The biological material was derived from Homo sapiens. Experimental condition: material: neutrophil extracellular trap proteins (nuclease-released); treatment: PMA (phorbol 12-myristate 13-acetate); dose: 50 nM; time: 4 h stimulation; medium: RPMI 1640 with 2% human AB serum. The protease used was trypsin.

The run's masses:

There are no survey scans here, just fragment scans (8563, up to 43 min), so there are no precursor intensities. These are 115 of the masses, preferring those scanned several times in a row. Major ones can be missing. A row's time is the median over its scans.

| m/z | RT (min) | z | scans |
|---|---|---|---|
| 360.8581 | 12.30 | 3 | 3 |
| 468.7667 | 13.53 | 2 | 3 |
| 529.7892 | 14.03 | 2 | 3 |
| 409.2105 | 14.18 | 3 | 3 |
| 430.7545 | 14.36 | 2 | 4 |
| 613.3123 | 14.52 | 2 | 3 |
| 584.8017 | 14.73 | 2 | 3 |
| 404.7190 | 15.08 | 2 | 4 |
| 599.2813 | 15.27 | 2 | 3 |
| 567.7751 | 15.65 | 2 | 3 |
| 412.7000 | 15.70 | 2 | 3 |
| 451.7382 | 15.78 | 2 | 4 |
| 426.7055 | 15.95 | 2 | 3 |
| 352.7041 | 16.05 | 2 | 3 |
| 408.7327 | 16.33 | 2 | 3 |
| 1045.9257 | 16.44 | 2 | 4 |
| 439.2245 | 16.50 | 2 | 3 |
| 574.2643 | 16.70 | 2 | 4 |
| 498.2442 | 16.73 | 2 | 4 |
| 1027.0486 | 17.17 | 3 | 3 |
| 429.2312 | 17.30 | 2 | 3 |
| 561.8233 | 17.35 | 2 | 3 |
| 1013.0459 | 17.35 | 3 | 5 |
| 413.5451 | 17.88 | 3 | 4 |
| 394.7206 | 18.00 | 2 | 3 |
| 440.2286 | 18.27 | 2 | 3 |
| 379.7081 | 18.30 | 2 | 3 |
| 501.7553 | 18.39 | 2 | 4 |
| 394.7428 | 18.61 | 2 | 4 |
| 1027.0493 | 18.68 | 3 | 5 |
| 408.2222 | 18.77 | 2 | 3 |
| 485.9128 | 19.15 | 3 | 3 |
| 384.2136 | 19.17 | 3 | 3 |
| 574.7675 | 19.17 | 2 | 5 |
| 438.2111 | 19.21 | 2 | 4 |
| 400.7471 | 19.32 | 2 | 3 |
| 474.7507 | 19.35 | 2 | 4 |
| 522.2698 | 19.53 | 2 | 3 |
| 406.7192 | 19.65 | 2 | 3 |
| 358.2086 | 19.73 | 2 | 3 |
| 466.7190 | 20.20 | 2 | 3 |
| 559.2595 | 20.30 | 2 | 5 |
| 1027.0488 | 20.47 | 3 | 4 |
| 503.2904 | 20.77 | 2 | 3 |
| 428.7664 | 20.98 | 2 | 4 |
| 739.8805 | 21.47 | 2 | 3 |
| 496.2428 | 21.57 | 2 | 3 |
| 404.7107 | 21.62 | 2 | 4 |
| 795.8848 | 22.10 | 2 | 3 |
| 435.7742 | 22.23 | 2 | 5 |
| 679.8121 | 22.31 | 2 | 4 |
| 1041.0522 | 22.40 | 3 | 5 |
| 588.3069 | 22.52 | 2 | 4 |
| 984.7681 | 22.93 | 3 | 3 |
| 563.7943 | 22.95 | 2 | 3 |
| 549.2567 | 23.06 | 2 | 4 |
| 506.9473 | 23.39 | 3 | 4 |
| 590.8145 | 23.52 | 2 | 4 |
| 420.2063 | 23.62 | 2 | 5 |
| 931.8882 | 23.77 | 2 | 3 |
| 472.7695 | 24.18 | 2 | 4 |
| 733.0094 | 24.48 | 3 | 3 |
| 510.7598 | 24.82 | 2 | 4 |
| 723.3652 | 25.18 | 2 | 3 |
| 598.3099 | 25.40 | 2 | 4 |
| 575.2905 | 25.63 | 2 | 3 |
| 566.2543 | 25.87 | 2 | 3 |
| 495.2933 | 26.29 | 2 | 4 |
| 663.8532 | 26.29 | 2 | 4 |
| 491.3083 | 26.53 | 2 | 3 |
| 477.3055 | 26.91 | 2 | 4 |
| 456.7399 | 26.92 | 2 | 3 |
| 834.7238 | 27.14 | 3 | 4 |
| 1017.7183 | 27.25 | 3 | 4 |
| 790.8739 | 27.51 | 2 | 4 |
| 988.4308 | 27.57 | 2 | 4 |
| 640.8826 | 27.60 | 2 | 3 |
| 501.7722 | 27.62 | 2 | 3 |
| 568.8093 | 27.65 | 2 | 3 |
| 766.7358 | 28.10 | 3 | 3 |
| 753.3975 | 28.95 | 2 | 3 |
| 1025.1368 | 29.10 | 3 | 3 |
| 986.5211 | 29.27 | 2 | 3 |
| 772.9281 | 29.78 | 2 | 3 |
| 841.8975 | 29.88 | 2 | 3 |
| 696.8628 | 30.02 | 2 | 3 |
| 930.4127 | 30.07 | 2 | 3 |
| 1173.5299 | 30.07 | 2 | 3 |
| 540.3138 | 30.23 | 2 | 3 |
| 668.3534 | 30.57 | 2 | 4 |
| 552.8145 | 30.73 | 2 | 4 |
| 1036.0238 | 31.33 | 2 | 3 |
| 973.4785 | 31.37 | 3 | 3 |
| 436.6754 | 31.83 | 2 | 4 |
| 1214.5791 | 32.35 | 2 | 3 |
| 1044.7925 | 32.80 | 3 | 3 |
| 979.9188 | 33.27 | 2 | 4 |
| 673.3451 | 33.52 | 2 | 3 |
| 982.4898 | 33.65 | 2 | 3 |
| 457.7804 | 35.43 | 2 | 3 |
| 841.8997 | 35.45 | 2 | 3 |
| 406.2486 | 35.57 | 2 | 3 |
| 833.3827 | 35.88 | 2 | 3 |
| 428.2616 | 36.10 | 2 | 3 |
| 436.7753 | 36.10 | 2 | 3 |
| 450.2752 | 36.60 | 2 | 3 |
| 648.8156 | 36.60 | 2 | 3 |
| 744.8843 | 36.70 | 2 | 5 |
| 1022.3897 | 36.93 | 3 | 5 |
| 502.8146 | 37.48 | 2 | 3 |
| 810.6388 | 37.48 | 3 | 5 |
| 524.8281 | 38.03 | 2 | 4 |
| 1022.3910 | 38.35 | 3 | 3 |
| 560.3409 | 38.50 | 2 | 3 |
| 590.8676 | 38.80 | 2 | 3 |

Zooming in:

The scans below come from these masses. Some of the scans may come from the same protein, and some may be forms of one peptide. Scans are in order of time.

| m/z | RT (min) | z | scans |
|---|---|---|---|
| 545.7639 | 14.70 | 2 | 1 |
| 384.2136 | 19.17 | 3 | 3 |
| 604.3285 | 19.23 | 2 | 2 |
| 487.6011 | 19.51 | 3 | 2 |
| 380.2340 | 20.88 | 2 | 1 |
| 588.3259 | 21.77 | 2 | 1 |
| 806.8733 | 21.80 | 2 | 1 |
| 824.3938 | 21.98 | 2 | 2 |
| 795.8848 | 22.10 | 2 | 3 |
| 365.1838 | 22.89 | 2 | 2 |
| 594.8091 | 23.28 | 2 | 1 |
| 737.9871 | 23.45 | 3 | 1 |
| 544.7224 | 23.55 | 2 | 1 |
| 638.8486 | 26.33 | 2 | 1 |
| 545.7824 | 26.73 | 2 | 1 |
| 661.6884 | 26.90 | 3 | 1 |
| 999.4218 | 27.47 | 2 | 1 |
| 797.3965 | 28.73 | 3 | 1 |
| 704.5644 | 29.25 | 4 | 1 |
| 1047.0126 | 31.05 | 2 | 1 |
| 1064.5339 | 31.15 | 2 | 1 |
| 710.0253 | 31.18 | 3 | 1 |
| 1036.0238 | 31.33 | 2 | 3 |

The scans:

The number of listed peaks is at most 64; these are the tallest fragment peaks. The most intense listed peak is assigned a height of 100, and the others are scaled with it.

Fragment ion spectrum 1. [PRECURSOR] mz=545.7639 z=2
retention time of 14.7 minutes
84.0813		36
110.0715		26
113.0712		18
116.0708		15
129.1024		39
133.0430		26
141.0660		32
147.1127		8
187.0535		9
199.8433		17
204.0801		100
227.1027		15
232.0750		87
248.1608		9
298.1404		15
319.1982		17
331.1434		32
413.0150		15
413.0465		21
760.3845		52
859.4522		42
Peak labels: imm. K-NH3 at 84.0813, y(1)-H2O at 129.1024, a(1) at 133.0430, y(1) at 147.1127, a(2) at 204.0801, internal PE at 227.1027, b(2) at 232.0750, y(2) at 248.1608, internal PEA at 298.1404, y(3) at 319.1982, b(3) at 331.1434, y(7) at 760.3845, y(8) at 859.4522
Putative peptide: C(+57.02)AVSQPEATK
Reliability: 99%

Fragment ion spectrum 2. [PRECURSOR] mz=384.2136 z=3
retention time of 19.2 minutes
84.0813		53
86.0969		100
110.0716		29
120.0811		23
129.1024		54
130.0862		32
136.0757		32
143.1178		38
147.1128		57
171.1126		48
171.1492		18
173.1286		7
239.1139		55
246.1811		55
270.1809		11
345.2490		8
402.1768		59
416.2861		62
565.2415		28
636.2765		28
Peak labels: imm. K-NH3 at 84.0813, imm. H at 110.0716, y(1)-H2O at 129.1024, y(1)-NH3 at 130.0862, imm. Y at 136.0757, internal AV-CO at 143.1178, y(1) at 147.1128, internal AV at 171.1126, y(3)++ at 173.1286, b(2) at 239.1139, y(2) at 246.1811, internal VAV at 270.1809, y(3) at 345.2490, b(3) at 402.1768, y(4) at 416.2861, b(4) at 565.2415, b(5) at 636.2765
Putative peptide: THYYAVAVVK
Reliability: 99%

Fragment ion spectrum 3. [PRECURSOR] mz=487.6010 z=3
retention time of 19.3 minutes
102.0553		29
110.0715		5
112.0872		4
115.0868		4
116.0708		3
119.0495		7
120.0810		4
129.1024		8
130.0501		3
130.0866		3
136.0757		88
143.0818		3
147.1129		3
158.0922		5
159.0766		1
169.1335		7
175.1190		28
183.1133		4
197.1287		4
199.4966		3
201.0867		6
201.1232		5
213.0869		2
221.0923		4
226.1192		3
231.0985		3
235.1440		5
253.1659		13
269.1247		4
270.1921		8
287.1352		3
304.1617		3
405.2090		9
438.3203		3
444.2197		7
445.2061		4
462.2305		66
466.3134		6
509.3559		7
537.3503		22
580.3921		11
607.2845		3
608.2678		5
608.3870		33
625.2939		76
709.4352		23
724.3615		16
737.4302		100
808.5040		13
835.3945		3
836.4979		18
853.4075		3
Peak labels: imm. E at 102.0553, imm. R-NH3 at 112.0872, internal AA-CO at 115.0868, imm. Y at 136.0757, internal AA at 143.0818, y(1)-NH3 at 158.0922, internal GT at 159.0766, internal PV-CO at 169.1335, y(1) at 175.1190, internal PV at 197.1287, internal AE at 201.0867, internal TE-H2O at 213.0869, internal YG at 221.0923, internal TE at 231.0985, b(2)-NH3 at 253.1659, b(2) at 270.1921, y(2)-NH3 at 287.1352, y(2) at 304.1617, y(3) at 405.2090, a(4) at 438.3203, y(4)-H2O at 444.2197, y(4)-NH3 at 445.2061, y(4) at 462.2305, b(4) at 466.3134, a(5) at 509.3559, b(5) at 537.3503, a(6) at 580.3921, y(5)-H2O at 607.2845, y(5)-NH3 at 608.2678, b(6) at 608.3870, y(5) at 625.2939, a(7) at 709.4352, y(6) at 724.3615, b(7) at 737.4302, a(8) at 808.5040, y(7)-H2O at 835.3945, b(8) at 836.4979, y(7) at 853.4075
Putative peptide: LRPVAAEVYGTER
Reliability: 99%

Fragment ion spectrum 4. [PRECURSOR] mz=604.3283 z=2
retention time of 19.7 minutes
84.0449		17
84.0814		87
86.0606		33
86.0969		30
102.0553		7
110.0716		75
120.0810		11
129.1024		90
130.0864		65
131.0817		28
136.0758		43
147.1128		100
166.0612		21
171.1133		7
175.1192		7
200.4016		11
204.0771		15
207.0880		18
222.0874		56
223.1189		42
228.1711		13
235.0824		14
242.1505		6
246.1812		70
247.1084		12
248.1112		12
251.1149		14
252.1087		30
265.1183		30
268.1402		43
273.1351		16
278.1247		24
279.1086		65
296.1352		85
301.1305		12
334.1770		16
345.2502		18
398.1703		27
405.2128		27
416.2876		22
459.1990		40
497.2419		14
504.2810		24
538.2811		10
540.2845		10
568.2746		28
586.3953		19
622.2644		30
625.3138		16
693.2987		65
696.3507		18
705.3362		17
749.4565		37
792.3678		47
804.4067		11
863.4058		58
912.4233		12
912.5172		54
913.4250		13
Compared with scan 2, the neutral mass is about 57.02 Da heavier. Recurring here: that scan's y(1), y(2), y(3) and y(4). Moved by the same mass: scan 2's b(2) to 296.1352, b(3) to 459.1990, b(4) to 622.2644, b(5) to 693.2987.
Peak labels: imm. K-NH3 at 84.0814, imm. H at 110.0716, y(1)-H2O at 129.1024, y(1)-NH3 at 130.0864, a(1) at 131.0817, imm. Y at 136.0758, y(1) at 147.1128, internal AV at 171.1133, y(2)-H2O at 228.1711, internal AVA at 242.1505, y(2) at 246.1812, a(2) at 268.1402, internal HY-CO at 273.1351, b(2)-H2O at 278.1247, b(2) at 296.1352, internal HY at 301.1305, internal YAV at 334.1770, y(3) at 345.2502, internal YYA at 398.1703, internal YAVA at 405.2128, y(4) at 416.2876, b(3) at 459.1990, internal YYAV at 497.2419, y(6) at 586.3953, b(4) at 622.2644, b(5) at 693.2987, y(7) at 749.4565, b(6) at 792.3678, b(7) at 863.4058, y(8) at 912.5172
Putative peptide: (+57.02)-THYYAVAVVK
Reliability: 55%
Other candidates: TH(+57.02)YYAVAVVK (confidence 20%)
The doubt is over which residue is modified.

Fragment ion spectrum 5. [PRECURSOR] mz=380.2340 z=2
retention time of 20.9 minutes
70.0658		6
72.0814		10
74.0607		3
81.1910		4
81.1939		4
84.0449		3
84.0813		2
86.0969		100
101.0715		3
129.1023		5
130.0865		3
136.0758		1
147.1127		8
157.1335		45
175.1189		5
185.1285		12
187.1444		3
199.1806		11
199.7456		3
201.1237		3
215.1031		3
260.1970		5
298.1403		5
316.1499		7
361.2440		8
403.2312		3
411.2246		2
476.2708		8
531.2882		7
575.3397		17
Peak labels: imm. V at 72.0814, imm. T at 74.0607, imm. K-NH3 at 84.0813, imm. L/I at 86.0969, y(1)-H2O at 129.1023, y(1)-NH3 at 130.0865, y(1) at 147.1127, a(2) at 157.1335, b(2) at 185.1285, internal VD at 215.1031, y(2) at 260.1970, internal VDT-H2O at 298.1403, internal VDT at 316.1499, y(3) at 361.2440, y(4) at 476.2708, y(5) at 575.3397
Putative peptide: ALVDTLK
Reliability: 99%

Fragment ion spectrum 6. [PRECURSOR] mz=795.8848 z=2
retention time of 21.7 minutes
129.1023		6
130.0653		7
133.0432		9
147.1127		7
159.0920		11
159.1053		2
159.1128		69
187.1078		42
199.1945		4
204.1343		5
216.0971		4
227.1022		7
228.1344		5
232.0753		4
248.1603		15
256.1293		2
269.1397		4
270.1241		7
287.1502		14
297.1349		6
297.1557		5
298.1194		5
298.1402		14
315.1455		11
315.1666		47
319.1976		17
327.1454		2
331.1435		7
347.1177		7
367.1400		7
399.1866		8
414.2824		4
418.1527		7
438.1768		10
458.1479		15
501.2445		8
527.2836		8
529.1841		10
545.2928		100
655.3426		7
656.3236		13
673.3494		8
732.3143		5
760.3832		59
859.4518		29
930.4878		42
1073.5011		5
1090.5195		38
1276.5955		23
Relative to scan 1, this peptide measures about 500.24 Da heavier. Shared peaks include that scan's y(1), y(2), y(3), y(7) and y(8). Moved by the same mass: that scan's b(2) to 732.3143 (b(6) here).
Peak labels: y(1)-H2O at 129.1023, imm. C(cam) at 133.0432, y(1) at 147.1127, imm. W at 159.0920, a(2) at 159.1128, b(2) at 187.1078, internal SQ at 216.0971, internal PE at 227.1022, internal VQ at 228.1344, internal C(+57.02)A at 232.0753, y(2) at 248.1603, internal QW-CO at 287.1502, b(3)-H2O at 297.1557, b(3)-NH3 at 298.1402, internal QW at 315.1455, b(3) at 315.1666, y(3) at 319.1976, internal C(+57.02)AV at 331.1435, internal WC(+57.02) at 347.1177, internal PEAT at 399.1866, internal WC(+57.02)A at 418.1527, b(4) at 501.2445, y(5)-H2O at 527.2836, y(5) at 545.2928, y(6)-H2O at 655.3426, y(6)-NH3 at 656.3236, y(6) at 673.3494, b(6) at 732.3143, y(7) at 760.3832, y(8) at 859.4518, y(9) at 930.4878, y(10)-NH3 at 1073.5011, y(10) at 1090.5195, y(11) at 1276.5955
Putative peptide: SVQWC(+57.02)AVSQPEATK
Reliability: 99%

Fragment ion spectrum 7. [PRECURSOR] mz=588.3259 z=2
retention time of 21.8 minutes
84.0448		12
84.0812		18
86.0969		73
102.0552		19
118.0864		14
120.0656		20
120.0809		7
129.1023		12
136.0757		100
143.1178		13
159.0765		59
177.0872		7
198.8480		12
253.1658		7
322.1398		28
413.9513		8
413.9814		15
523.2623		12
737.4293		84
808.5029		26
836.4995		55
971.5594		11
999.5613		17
Against scan 3, the neutral mass is about 285.14 Da lighter. Shared peaks include that scan's b(7) and b(8). Moved by the same mass: that scan's y(3) to 120.0656 (y(1) here), y(4) to 177.0872 (y(2) here).
Peak labels: imm. E-H2O at 84.0448, imm. L/I at 86.0969, y(1)-H2O at 102.0552, y(1) at 120.0656, imm. Y at 136.0757, y(2)-H2O at 159.0765, y(2) at 177.0872, b(2)-NH3 at 253.1658, y(3)-H2O at 322.1398, b(7) at 737.4293, a(8) at 808.5029, b(8) at 836.4995, b(9) at 999.5613
Putative peptide: LRPVAAEVYGT
Reliability: 85%

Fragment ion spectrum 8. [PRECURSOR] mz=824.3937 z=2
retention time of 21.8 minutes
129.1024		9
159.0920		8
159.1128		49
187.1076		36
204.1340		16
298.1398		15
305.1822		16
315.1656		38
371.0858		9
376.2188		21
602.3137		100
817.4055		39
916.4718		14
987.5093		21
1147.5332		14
Peak labels: none made
Putative peptide: no peptide assigned

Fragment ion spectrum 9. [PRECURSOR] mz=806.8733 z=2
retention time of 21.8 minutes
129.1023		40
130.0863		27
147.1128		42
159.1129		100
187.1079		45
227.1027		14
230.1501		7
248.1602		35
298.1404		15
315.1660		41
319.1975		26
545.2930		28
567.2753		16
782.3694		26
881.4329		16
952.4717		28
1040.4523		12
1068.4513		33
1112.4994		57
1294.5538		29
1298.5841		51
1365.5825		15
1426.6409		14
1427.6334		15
Compared with scan 6, the neutral mass is about 21.98 Da heavier. The peaks in common include scan 6's b(2), b(3), y(1), y(2) and y(3). Moved by the same mass: scan 6's y(5) to 567.2753, y(7) to 782.3694, y(8) to 881.4329, y(9) to 952.4717, y(10) to 1112.4994.
Peak labels: y(1)-H2O at 129.1023, y(1)-NH3 at 130.0863, y(1) at 147.1128, a(2) at 159.1129, b(2) at 187.1079, y(2)-H2O at 230.1501, y(2) at 248.1602, b(3)-NH3 at 298.1404, b(3) at 315.1660, y(3) at 319.1975, y(5) at 567.2753, y(7) at 782.3694, y(8) at 881.4329, y(9) at 952.4717, y(10) at 1112.4994, b(11) at 1294.5538, y(11) at 1298.5841, b(12) at 1365.5825, y(12) at 1426.6409, y(12) isotope at 1427.6334
Putative peptide: SVQWC(+57.02)AVSQPEATK with a sodium ion in place of a proton (+21.982 Da); the site is not settled
Reliability: 90%

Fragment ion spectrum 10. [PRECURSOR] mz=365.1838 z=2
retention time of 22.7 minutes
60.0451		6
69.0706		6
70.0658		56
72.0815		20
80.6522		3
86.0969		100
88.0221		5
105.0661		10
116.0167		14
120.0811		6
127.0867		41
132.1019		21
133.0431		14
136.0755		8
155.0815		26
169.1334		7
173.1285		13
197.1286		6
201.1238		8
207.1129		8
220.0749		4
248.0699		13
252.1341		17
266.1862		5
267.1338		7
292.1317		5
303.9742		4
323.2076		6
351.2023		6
Peak labels: imm. S at 60.0451, imm. P at 70.0658, imm. V at 72.0815, imm. L/I at 86.0969, a(2) at 127.0867, y(1) at 132.1019, imm. C(cam) at 133.0431, b(2) at 155.0815, internal PV-CO at 169.1334, internal PV at 197.1286, internal SC(+57.02)-CO at 220.0749, internal SC(+57.02) at 248.0699, b(3) at 252.1341, y(2) at 292.1317, a(4) at 323.2076, b(4) at 351.2023
Putative peptide: GPPVSC(+57.02)I
Reliability: 95%

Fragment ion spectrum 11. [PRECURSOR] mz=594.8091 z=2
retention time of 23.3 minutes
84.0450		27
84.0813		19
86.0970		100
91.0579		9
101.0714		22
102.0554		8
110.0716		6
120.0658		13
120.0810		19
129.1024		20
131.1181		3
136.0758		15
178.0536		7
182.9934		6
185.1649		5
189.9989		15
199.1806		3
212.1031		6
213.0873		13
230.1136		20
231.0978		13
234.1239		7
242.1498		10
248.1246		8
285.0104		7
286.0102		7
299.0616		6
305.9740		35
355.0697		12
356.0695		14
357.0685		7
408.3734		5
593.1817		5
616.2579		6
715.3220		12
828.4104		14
Peak labels: imm. E-H2O at 84.0450, imm. K-NH3 at 84.0813, imm. L/I at 86.0970, imm. Q at 101.0714, y(1)-H2O at 102.0554, y(1) at 120.0658, y(2)-H2O at 230.1136, y(2)-NH3 at 231.0978, y(2) at 248.1246, b(5) at 616.2579, b(6) at 715.3220, b(7) at 828.4104
Putative peptide: DKDQEVLLQT
Reliability: 99%

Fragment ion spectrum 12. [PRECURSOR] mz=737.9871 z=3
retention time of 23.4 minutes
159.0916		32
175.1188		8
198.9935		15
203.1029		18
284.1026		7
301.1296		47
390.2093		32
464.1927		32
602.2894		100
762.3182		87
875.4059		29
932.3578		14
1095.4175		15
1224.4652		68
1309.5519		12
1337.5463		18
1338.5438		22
Peak labels: y(1) at 175.1188, y(3) at 390.2093, y(5) at 602.2894, y(6) at 762.3182, y(7) at 875.4059, b(8) at 932.3578, b(9) at 1095.4175, b(10) at 1224.4652, a(11) at 1309.5519, b(11) at 1337.5463, b(11) isotope at 1338.5438
Putative peptide: SDEAERDEYELLC(+57.02)PDNTR
Reliability: 90%

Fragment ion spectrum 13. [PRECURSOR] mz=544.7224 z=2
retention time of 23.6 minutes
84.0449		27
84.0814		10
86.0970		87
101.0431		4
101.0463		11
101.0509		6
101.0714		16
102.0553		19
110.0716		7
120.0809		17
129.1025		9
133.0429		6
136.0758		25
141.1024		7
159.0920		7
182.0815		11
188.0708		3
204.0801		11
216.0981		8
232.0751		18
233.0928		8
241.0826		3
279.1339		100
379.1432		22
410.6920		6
Peak labels: imm. E-H2O at 84.0449, imm. Q at 101.0714, imm. E at 102.0553, imm. F at 120.0809, a(1) at 133.0429, imm. Y at 136.0758, y(1) at 182.0815, a(2) at 204.0801, internal SQ at 216.0981, b(2) at 232.0751, y(2) at 279.1339, b(3) at 379.1432
Putative peptide: C(+57.02)AFSSQEPY
Reliability: 98%

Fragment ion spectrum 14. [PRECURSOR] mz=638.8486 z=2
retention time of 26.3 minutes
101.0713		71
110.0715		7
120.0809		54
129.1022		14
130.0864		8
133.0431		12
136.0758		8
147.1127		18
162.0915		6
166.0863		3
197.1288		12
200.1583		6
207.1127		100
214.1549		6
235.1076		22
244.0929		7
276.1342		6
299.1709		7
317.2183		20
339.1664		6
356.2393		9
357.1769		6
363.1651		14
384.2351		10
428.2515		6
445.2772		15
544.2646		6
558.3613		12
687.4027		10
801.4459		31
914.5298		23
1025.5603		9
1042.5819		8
Peak labels: imm. Q at 101.0713, imm. F at 120.0809, y(1)-H2O at 129.1022, y(1)-NH3 at 130.0864, y(1) at 147.1127, a(2) at 207.1127, b(2) at 235.1076, internal NE at 244.0929, internal FQ at 276.1342, internal LQG at 299.1709, y(3) at 317.2183, internal LNE-H2O at 339.1664, internal LNE at 357.1769, b(3) at 363.1651, y(4)-NH3 at 428.2515, y(4) at 445.2772, y(5) at 558.3613, y(6) at 687.4027, y(7) at 801.4459, y(8) at 914.5298, y(9)-NH3 at 1025.5603, y(9) at 1042.5819
Putative peptide: SFQLNELQGLK
Reliability: 99%

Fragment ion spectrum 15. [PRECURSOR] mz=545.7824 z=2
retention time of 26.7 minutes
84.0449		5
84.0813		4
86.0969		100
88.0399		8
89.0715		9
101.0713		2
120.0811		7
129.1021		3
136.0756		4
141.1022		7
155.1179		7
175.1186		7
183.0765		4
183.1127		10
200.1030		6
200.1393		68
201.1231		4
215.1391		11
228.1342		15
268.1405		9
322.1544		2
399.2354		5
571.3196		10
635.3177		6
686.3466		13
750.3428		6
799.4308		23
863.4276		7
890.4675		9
Peak labels: imm. E-H2O at 84.0449, imm. L/I at 86.0969, imm. D at 88.0399, y(1) at 175.1186, a(2) at 200.1393, b(2) at 228.1342, y(2) at 322.1544, y(5)-CH4SO at 571.3196, y(5) at 635.3177, y(6)-CH4SO at 686.3466, y(6) at 750.3428, y(7)-CH4SO at 799.4308, y(7) at 863.4276
Putative peptide: NIIDALEM(+15.99)R
Reliability: 85%

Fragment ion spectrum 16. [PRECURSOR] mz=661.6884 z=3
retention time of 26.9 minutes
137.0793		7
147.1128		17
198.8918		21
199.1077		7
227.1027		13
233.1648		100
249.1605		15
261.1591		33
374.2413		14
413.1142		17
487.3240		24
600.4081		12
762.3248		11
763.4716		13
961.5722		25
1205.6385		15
Peak labels: y(1) at 147.1128, internal PT at 199.1077, internal PE at 227.1027, a(2) at 233.1648, b(2) at 261.1591, y(3) at 374.2413, y(4) at 487.3240, y(5) at 600.4081, y(6) at 763.4716, y(8) at 961.5722, y(10) at 1205.6385
Putative peptide: FLYPEKDEPTYILNIK
Reliability: 99%

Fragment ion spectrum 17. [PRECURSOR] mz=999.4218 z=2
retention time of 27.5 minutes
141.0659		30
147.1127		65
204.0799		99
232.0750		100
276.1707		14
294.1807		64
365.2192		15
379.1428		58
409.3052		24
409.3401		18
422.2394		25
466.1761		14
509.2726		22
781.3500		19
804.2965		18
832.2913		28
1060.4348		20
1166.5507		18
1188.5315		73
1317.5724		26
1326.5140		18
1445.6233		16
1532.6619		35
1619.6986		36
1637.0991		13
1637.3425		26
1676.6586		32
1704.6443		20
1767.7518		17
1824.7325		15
Peak labels: y(1) at 147.1127, a(2) at 204.0799, b(2) at 232.0750, y(2)-H2O at 276.1707, y(2) at 294.1807, y(3) at 365.2192, b(3) at 379.1428, y(4) at 422.2394, b(4) at 466.1761, y(5) at 509.2726, a(7) at 804.2965, b(7) at 832.2913, y(10) at 1166.5507, y(11) at 1317.5724, b(11) at 1326.5140, y(12) at 1445.6233, y(13) at 1532.6619, y(14) at 1619.6986, a(15) at 1676.6586, b(15) at 1704.6443
Putative peptide: C(+57.02)AFSSQEPYFSYSGAFK with a sodium ion in place of a proton (+21.982 Da) (unlocalised)
Reliability: 90%

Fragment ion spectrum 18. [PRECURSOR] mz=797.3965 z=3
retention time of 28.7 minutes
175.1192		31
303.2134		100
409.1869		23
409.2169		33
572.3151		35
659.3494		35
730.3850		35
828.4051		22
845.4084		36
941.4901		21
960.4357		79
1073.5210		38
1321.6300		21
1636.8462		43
Peak labels: y(1) at 175.1192, y(2) at 303.2134, y(5) at 572.3151, y(6) at 659.3494, y(7) at 730.3850, b(7) at 828.4051, y(8) at 845.4084, b(8) at 941.4901, y(9) at 960.4357, y(10) at 1073.5210, y(12) at 1321.6300
Putative peptide: DKDQEVLLQTFLDDASPGDKR
Reliability: 99%

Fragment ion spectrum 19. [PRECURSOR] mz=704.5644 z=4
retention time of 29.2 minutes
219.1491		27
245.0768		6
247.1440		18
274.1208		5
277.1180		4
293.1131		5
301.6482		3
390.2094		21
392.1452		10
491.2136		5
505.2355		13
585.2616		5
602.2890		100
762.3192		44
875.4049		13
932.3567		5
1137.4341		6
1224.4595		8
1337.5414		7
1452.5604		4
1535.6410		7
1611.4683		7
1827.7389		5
Compared with scan 12, this peptide measures about 603.29 Da heavier. Shared peaks include that scan's y(3), y(5), y(6) and y(7). Moved by the same mass: that scan's b(8) to 1535.6410 (b(13) here), b(10) to 1827.7389 (b(15) here).
Peak labels: a(2) at 219.1491, internal ED at 245.0768, b(2) at 247.1440, internal LC(+57.02) at 274.1208, internal FE at 277.1180, internal EY at 293.1131, y(5)++ at 301.6482, y(3) at 390.2094, internal FED at 392.1452, b(4) at 491.2136, y(4) at 505.2355, y(5)-NH3 at 585.2616, y(5) at 602.2890, y(6) at 762.3192, y(7) at 875.4049, b(13) at 1535.6410, b(15) at 1827.7389
Putative peptide: VFEDLSDEAERDEYELLC(+57.02)PDNTR
Reliability: 90%

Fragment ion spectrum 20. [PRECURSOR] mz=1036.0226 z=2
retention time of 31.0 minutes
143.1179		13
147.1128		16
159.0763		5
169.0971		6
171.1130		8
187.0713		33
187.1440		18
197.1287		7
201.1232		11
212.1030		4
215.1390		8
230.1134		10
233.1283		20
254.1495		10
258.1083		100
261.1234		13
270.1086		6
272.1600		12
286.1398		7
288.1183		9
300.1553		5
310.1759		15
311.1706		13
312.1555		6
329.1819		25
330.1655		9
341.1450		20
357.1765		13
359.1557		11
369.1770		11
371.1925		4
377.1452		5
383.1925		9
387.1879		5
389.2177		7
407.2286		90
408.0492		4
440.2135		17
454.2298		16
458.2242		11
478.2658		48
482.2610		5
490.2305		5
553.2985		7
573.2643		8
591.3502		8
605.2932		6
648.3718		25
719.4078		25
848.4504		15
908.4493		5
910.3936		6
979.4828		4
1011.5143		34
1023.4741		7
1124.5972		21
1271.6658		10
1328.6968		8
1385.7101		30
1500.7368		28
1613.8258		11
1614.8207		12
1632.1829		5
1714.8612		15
Peak labels: internal AV-CO at 143.1179, y(1) at 147.1128, a(2) at 159.0763, internal AP at 169.0971, internal AV at 171.1130, b(2) at 187.0713, internal TL-CO at 187.1440, internal TL-H2O at 197.1287, internal VT at 201.1232, internal TL at 215.1390, a(3) at 230.1134, internal PY-CO at 233.1283, internal AVT-H2O at 254.1495, b(3) at 258.1083, internal PY at 261.1234, internal AVT at 272.1600, internal DAV at 286.1398, y(2) at 310.1759, internal TLD-H2O at 312.1555, a(4) at 329.1819, internal TLD at 330.1655, b(4) at 357.1765, internal EAGL at 371.1925, internal DGGF at 377.1452, internal DAVT at 387.1879, y(3)-H2O at 389.2177, y(3) at 407.2286, b(5)-H2O at 440.2135, b(5) at 458.2242, y(4) at 478.2658, b(6)-H2O at 553.2985, y(5) at 591.3502, y(6) at 648.3718, y(7) at 719.4078, y(8) at 848.4504, y(9) at 1011.5143, y(10) at 1124.5972, y(11) at 1271.6658, y(12) at 1328.6968, y(13) at 1385.7101, y(14) at 1500.7368, y(15) at 1613.8258, y(15) isotope at 1614.8207, y(16) at 1714.8612
Putative peptide: ADAVTLDGGFIYEAGLAPYK
Reliability: 99%

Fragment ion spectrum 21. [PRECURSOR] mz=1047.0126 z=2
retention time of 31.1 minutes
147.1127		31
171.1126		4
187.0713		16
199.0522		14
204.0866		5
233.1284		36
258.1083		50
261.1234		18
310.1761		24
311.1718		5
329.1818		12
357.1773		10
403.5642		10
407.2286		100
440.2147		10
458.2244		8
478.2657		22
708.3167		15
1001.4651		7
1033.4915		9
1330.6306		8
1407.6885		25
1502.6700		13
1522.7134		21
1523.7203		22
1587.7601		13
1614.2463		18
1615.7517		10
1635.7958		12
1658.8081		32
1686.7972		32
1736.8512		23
Compared with scan 20, this peptide measures about 21.98 Da heavier. The peaks in common include that scan's b(2), b(3), b(4), b(5), y(1), y(2), y(3) and y(4). Shifted by that mass: that scan's y(9) to 1033.4915, y(13) to 1407.6885, y(14) to 1522.7134, y(15) to 1635.7958, y(16) to 1736.8512.
Peak labels: y(1) at 147.1127, internal AV at 171.1126, b(2) at 187.0713, internal PY-CO at 233.1284, b(3) at 258.1083, internal PY at 261.1234, y(2) at 310.1761, a(4) at 329.1818, b(4) at 357.1773, y(3) at 407.2286, b(5)-H2O at 440.2147, b(5) at 458.2244, y(4) at 478.2657, y(9) at 1033.4915, y(13) at 1407.6885, b(15) at 1502.6700, y(14) at 1522.7134, y(14) isotope at 1523.7203, a(16) at 1587.7601, b(16) at 1615.7517, y(15) at 1635.7958, a(17) at 1658.8081, b(17) at 1686.7972, y(16) at 1736.8512
Putative peptide: ADAVTLDGGFIYEAGLAPYK, carrying a sodium ion in place of a proton (+21.982 Da) at an undetermined site
Reliability: 90%

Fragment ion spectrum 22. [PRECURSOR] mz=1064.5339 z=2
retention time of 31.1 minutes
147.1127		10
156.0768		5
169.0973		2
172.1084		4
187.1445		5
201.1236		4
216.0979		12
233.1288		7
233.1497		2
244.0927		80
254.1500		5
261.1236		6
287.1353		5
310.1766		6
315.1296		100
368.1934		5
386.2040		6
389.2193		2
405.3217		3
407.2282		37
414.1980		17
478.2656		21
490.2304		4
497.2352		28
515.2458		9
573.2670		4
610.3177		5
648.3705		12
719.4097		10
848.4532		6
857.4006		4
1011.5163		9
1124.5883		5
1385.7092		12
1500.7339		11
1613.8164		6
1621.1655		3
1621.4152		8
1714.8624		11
Against scan 20, the neutral mass is about 57.02 Da heavier. The peaks in common include that scan's y(7), y(8), y(9), y(10), y(13), y(14), y(15) and y(16). Moved by the same mass: scan 20's b(2) to 244.0927, b(3) to 315.1296, b(4) to 414.1980, b(5) to 515.2458.
Peak labels: y(1) at 147.1127, internal AP at 169.0973, internal VT at 201.1236, a(2) at 216.0979, internal PY-CO at 233.1288, b(2) at 244.0927, internal PY at 261.1236, a(3) at 287.1353, y(2) at 310.1766, b(3) at 315.1296, a(4) at 386.2040, y(3)-H2O at 389.2193, y(3) at 407.2282, b(4) at 414.1980, y(4) at 478.2656, b(5)-H2O at 497.2352, b(5) at 515.2458, b(6)-H2O at 610.3177, y(6) at 648.3705, y(7) at 719.4097, y(8) at 848.4532, b(9) at 857.4006, y(9) at 1011.5163, y(10) at 1124.5883, y(13) at 1385.7092, y(14) at 1500.7339, y(15) at 1613.8164, y(16) at 1714.8624
Putative peptide: (+57.02)-ADAVTLDGGFIYEAGLAPYK
Reliability: 75%

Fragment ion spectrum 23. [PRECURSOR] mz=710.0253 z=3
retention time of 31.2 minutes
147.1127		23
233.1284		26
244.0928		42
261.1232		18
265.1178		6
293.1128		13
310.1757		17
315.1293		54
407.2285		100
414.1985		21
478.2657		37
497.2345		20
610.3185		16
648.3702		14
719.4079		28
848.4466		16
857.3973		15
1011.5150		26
Against scan 20, this peptide measures about 57.02 Da heavier. Recurring here: that scan's y(1), y(2), y(3), y(4), y(6), y(7), y(8) and y(9). Shifted by that mass: that scan's b(2) to 244.0928, b(3) to 315.1293, b(4) to 414.1985.
Peak labels: y(1) at 147.1127, internal PY-CO at 233.1284, b(2) at 244.0928, internal PY at 261.1232, internal YE-CO at 265.1178, internal YE at 293.1128, y(2) at 310.1757, b(3) at 315.1293, y(3) at 407.2285, b(4) at 414.1985, y(4) at 478.2657, b(5)-H2O at 497.2345, b(6)-H2O at 610.3185, y(6) at 648.3702, y(7) at 719.4079, y(8) at 848.4466, b(9) at 857.3973, y(9) at 1011.5150
Putative peptide: (+57.02)-ADAVTLDGGFIYEAGLAPYK
Reliability: 75%

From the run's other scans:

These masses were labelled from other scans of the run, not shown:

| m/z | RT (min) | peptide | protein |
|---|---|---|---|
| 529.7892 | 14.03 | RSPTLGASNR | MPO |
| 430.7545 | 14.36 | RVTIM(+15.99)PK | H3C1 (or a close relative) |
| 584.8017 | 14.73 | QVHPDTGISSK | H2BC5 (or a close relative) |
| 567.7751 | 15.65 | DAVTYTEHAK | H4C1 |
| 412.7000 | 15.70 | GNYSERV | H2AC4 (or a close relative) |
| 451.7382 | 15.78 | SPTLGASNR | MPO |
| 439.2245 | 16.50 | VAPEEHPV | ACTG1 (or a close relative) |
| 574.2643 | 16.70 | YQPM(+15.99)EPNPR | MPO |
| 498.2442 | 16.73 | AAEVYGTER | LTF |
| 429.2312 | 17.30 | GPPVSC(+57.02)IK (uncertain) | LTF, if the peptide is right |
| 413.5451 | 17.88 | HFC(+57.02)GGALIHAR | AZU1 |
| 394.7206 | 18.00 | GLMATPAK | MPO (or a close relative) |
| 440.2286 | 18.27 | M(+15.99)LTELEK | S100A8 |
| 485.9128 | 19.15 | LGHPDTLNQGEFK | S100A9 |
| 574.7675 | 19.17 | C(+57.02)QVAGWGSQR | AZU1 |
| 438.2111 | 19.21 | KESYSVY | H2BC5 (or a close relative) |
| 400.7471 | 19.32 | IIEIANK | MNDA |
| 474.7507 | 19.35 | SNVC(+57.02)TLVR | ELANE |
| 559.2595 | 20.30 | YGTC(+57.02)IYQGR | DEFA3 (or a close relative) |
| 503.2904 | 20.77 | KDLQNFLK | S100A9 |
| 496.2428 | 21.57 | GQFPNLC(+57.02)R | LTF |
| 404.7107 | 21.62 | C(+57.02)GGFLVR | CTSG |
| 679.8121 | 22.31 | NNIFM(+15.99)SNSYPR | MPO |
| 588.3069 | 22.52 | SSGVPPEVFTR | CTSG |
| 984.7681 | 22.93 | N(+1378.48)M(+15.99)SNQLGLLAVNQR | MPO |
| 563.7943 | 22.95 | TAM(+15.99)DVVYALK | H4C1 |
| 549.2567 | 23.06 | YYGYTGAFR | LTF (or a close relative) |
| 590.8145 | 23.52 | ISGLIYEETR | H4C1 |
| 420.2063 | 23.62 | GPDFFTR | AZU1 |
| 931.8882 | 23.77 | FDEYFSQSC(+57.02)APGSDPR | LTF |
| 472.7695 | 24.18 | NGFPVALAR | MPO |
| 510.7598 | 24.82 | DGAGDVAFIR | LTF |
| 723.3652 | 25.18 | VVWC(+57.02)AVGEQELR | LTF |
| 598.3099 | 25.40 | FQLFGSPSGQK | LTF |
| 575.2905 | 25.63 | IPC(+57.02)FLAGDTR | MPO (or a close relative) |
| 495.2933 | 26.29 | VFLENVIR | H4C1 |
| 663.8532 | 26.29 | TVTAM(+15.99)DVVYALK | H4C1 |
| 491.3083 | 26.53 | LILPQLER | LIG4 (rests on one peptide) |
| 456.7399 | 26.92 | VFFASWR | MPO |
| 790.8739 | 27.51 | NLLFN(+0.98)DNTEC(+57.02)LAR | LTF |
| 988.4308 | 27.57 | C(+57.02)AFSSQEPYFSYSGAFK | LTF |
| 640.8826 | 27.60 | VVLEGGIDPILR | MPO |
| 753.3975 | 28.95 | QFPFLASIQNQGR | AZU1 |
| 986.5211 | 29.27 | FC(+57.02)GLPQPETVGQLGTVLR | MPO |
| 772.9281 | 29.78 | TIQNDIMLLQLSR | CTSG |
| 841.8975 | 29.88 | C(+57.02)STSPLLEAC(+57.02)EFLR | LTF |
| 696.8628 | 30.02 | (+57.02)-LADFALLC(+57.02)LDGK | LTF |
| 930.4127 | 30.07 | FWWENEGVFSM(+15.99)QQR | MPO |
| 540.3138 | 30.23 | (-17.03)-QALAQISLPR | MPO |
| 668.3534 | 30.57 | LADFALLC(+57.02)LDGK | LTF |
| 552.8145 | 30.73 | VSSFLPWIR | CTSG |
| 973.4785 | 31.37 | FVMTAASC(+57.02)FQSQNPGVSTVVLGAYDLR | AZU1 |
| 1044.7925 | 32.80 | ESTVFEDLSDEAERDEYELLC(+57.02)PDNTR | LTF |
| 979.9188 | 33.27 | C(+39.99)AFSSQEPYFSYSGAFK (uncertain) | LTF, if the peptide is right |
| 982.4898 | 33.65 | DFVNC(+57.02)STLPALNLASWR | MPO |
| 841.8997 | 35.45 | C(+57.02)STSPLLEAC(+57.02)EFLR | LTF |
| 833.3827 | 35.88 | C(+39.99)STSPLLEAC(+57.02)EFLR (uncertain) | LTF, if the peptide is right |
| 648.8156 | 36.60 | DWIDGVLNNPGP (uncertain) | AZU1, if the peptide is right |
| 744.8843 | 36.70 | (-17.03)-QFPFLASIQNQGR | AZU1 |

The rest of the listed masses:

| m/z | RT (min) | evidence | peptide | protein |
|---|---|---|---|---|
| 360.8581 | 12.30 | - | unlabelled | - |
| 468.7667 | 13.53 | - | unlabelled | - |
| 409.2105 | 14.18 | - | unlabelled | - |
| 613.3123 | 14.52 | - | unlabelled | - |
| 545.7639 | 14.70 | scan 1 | C(+57.02)AVSQPEATK | LTF |
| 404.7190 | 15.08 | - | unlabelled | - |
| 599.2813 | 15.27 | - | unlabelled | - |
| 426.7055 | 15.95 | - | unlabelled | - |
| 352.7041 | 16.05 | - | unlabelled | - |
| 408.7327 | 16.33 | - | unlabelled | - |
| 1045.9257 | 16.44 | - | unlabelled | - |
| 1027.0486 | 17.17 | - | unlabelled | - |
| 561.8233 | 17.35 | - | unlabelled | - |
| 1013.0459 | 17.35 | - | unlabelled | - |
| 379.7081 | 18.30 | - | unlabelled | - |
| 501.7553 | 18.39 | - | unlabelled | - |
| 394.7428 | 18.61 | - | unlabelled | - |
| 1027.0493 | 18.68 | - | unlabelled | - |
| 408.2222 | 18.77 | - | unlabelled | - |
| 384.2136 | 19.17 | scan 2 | THYYAVAVVK | LTF |
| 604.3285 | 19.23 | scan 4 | (+57.02)-THYYAVAVVK (uncertain) | LTF, if the peptide is right |
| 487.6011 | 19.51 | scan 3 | LRPVAAEVYGTER | LTF |
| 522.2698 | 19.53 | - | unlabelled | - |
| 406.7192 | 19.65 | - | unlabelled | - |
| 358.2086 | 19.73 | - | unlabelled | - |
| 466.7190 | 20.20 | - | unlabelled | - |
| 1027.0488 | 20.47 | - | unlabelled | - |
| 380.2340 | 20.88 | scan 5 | ALVDTLK | APOB (or a close relative) |
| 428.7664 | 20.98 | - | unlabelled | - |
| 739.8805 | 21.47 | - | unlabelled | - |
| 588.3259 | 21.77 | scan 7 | LRPVAAEVYGT | LTF |
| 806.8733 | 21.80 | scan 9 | SVQWC(+57.02)AVSQPEATK with a sodium ion in place of a proton (+21.982 Da) (unlocalised) | LTF |
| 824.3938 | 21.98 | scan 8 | unlabelled | - |
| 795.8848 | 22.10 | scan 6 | SVQWC(+57.02)AVSQPEATK | LTF |
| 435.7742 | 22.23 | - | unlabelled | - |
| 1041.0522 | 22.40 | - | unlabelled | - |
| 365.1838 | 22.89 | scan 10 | GPPVSC(+57.02)I | LTF (or a close relative) |
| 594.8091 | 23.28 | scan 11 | DKDQEVLLQT | APOB |
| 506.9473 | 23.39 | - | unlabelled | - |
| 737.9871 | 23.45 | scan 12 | SDEAERDEYELLC(+57.02)PDNTR | LTF |
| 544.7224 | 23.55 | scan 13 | C(+57.02)AFSSQEPY | LTF |
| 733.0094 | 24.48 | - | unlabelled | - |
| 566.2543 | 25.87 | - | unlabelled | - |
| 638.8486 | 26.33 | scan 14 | SFQLNELQGLK | LTF |
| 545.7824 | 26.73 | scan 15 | NIIDALEM(+15.99)R | APOB |
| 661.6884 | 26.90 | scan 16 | FLYPEKDEPTYILNIK | APOB |
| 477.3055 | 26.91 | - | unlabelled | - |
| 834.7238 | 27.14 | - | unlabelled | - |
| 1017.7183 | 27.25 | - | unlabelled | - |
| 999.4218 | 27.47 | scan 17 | C(+57.02)AFSSQEPYFSYSGAFK, carrying a sodium ion in place of a proton (+21.982 Da) at an undetermined site | LTF |
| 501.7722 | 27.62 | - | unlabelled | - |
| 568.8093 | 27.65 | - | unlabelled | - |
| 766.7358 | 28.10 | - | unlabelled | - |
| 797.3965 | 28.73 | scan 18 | DKDQEVLLQTFLDDASPGDKR | APOB |
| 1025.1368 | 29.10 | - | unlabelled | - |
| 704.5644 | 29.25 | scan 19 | VFEDLSDEAERDEYELLC(+57.02)PDNTR | LTF |
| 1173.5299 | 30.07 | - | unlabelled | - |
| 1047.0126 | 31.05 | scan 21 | ADAVTLDGGFIYEAGLAPYK with a sodium ion in place of a proton (+21.982 Da); the site is not settled | LTF |
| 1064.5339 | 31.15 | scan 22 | (+57.02)-ADAVTLDGGFIYEAGLAPYK (uncertain) | LTF, if the peptide is right |
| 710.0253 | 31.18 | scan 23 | (+57.02)-ADAVTLDGGFIYEAGLAPYK (uncertain) | LTF, if the peptide is right |
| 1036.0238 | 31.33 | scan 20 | ADAVTLDGGFIYEAGLAPYK | LTF |
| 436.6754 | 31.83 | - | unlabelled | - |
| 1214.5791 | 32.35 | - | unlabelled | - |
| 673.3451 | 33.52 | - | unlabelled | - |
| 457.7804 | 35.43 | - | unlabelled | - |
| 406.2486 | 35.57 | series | likely an ethoxylated polymer, one of a series with steps of C2H4O | - |
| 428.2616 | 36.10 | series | likely an ethoxylated polymer, one of a series with steps of C2H4O | - |
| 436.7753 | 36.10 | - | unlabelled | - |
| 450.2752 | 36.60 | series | likely an ethoxylated polymer, one of a series with steps of C2H4O | - |
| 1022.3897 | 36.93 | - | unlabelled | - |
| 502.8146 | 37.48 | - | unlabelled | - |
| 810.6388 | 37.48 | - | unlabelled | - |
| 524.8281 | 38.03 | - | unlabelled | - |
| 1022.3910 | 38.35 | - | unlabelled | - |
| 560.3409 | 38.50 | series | likely an ethoxylated polymer, one of a series with steps of C2H4O | - |
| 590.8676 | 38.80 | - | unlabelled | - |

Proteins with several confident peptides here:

- Scans 1, 2, 3, 6, 7, 9, 10, 12, 13, 14, 17, 19, 20 and 21: 12 peptides of Lactotransferrin (LTF, P02788). These scans cover residues 24-37, 50-56, 73-105, 109-118, 122-132, 200-216 and 233-255 of its 710 residues. 1 of the peptides could also come from a close relative. Scans 4, 22 and 23 may belong here too.
- Scans 5, 11, 15, 16 and 18: 5 peptides of Apolipoprotein B-100 (APOB, P04114). These scans cover residues 142-157, 538-558, 1028-1034 and 2035-2043 of its 4563 residues. 1 of the peptides could also come from a close relative.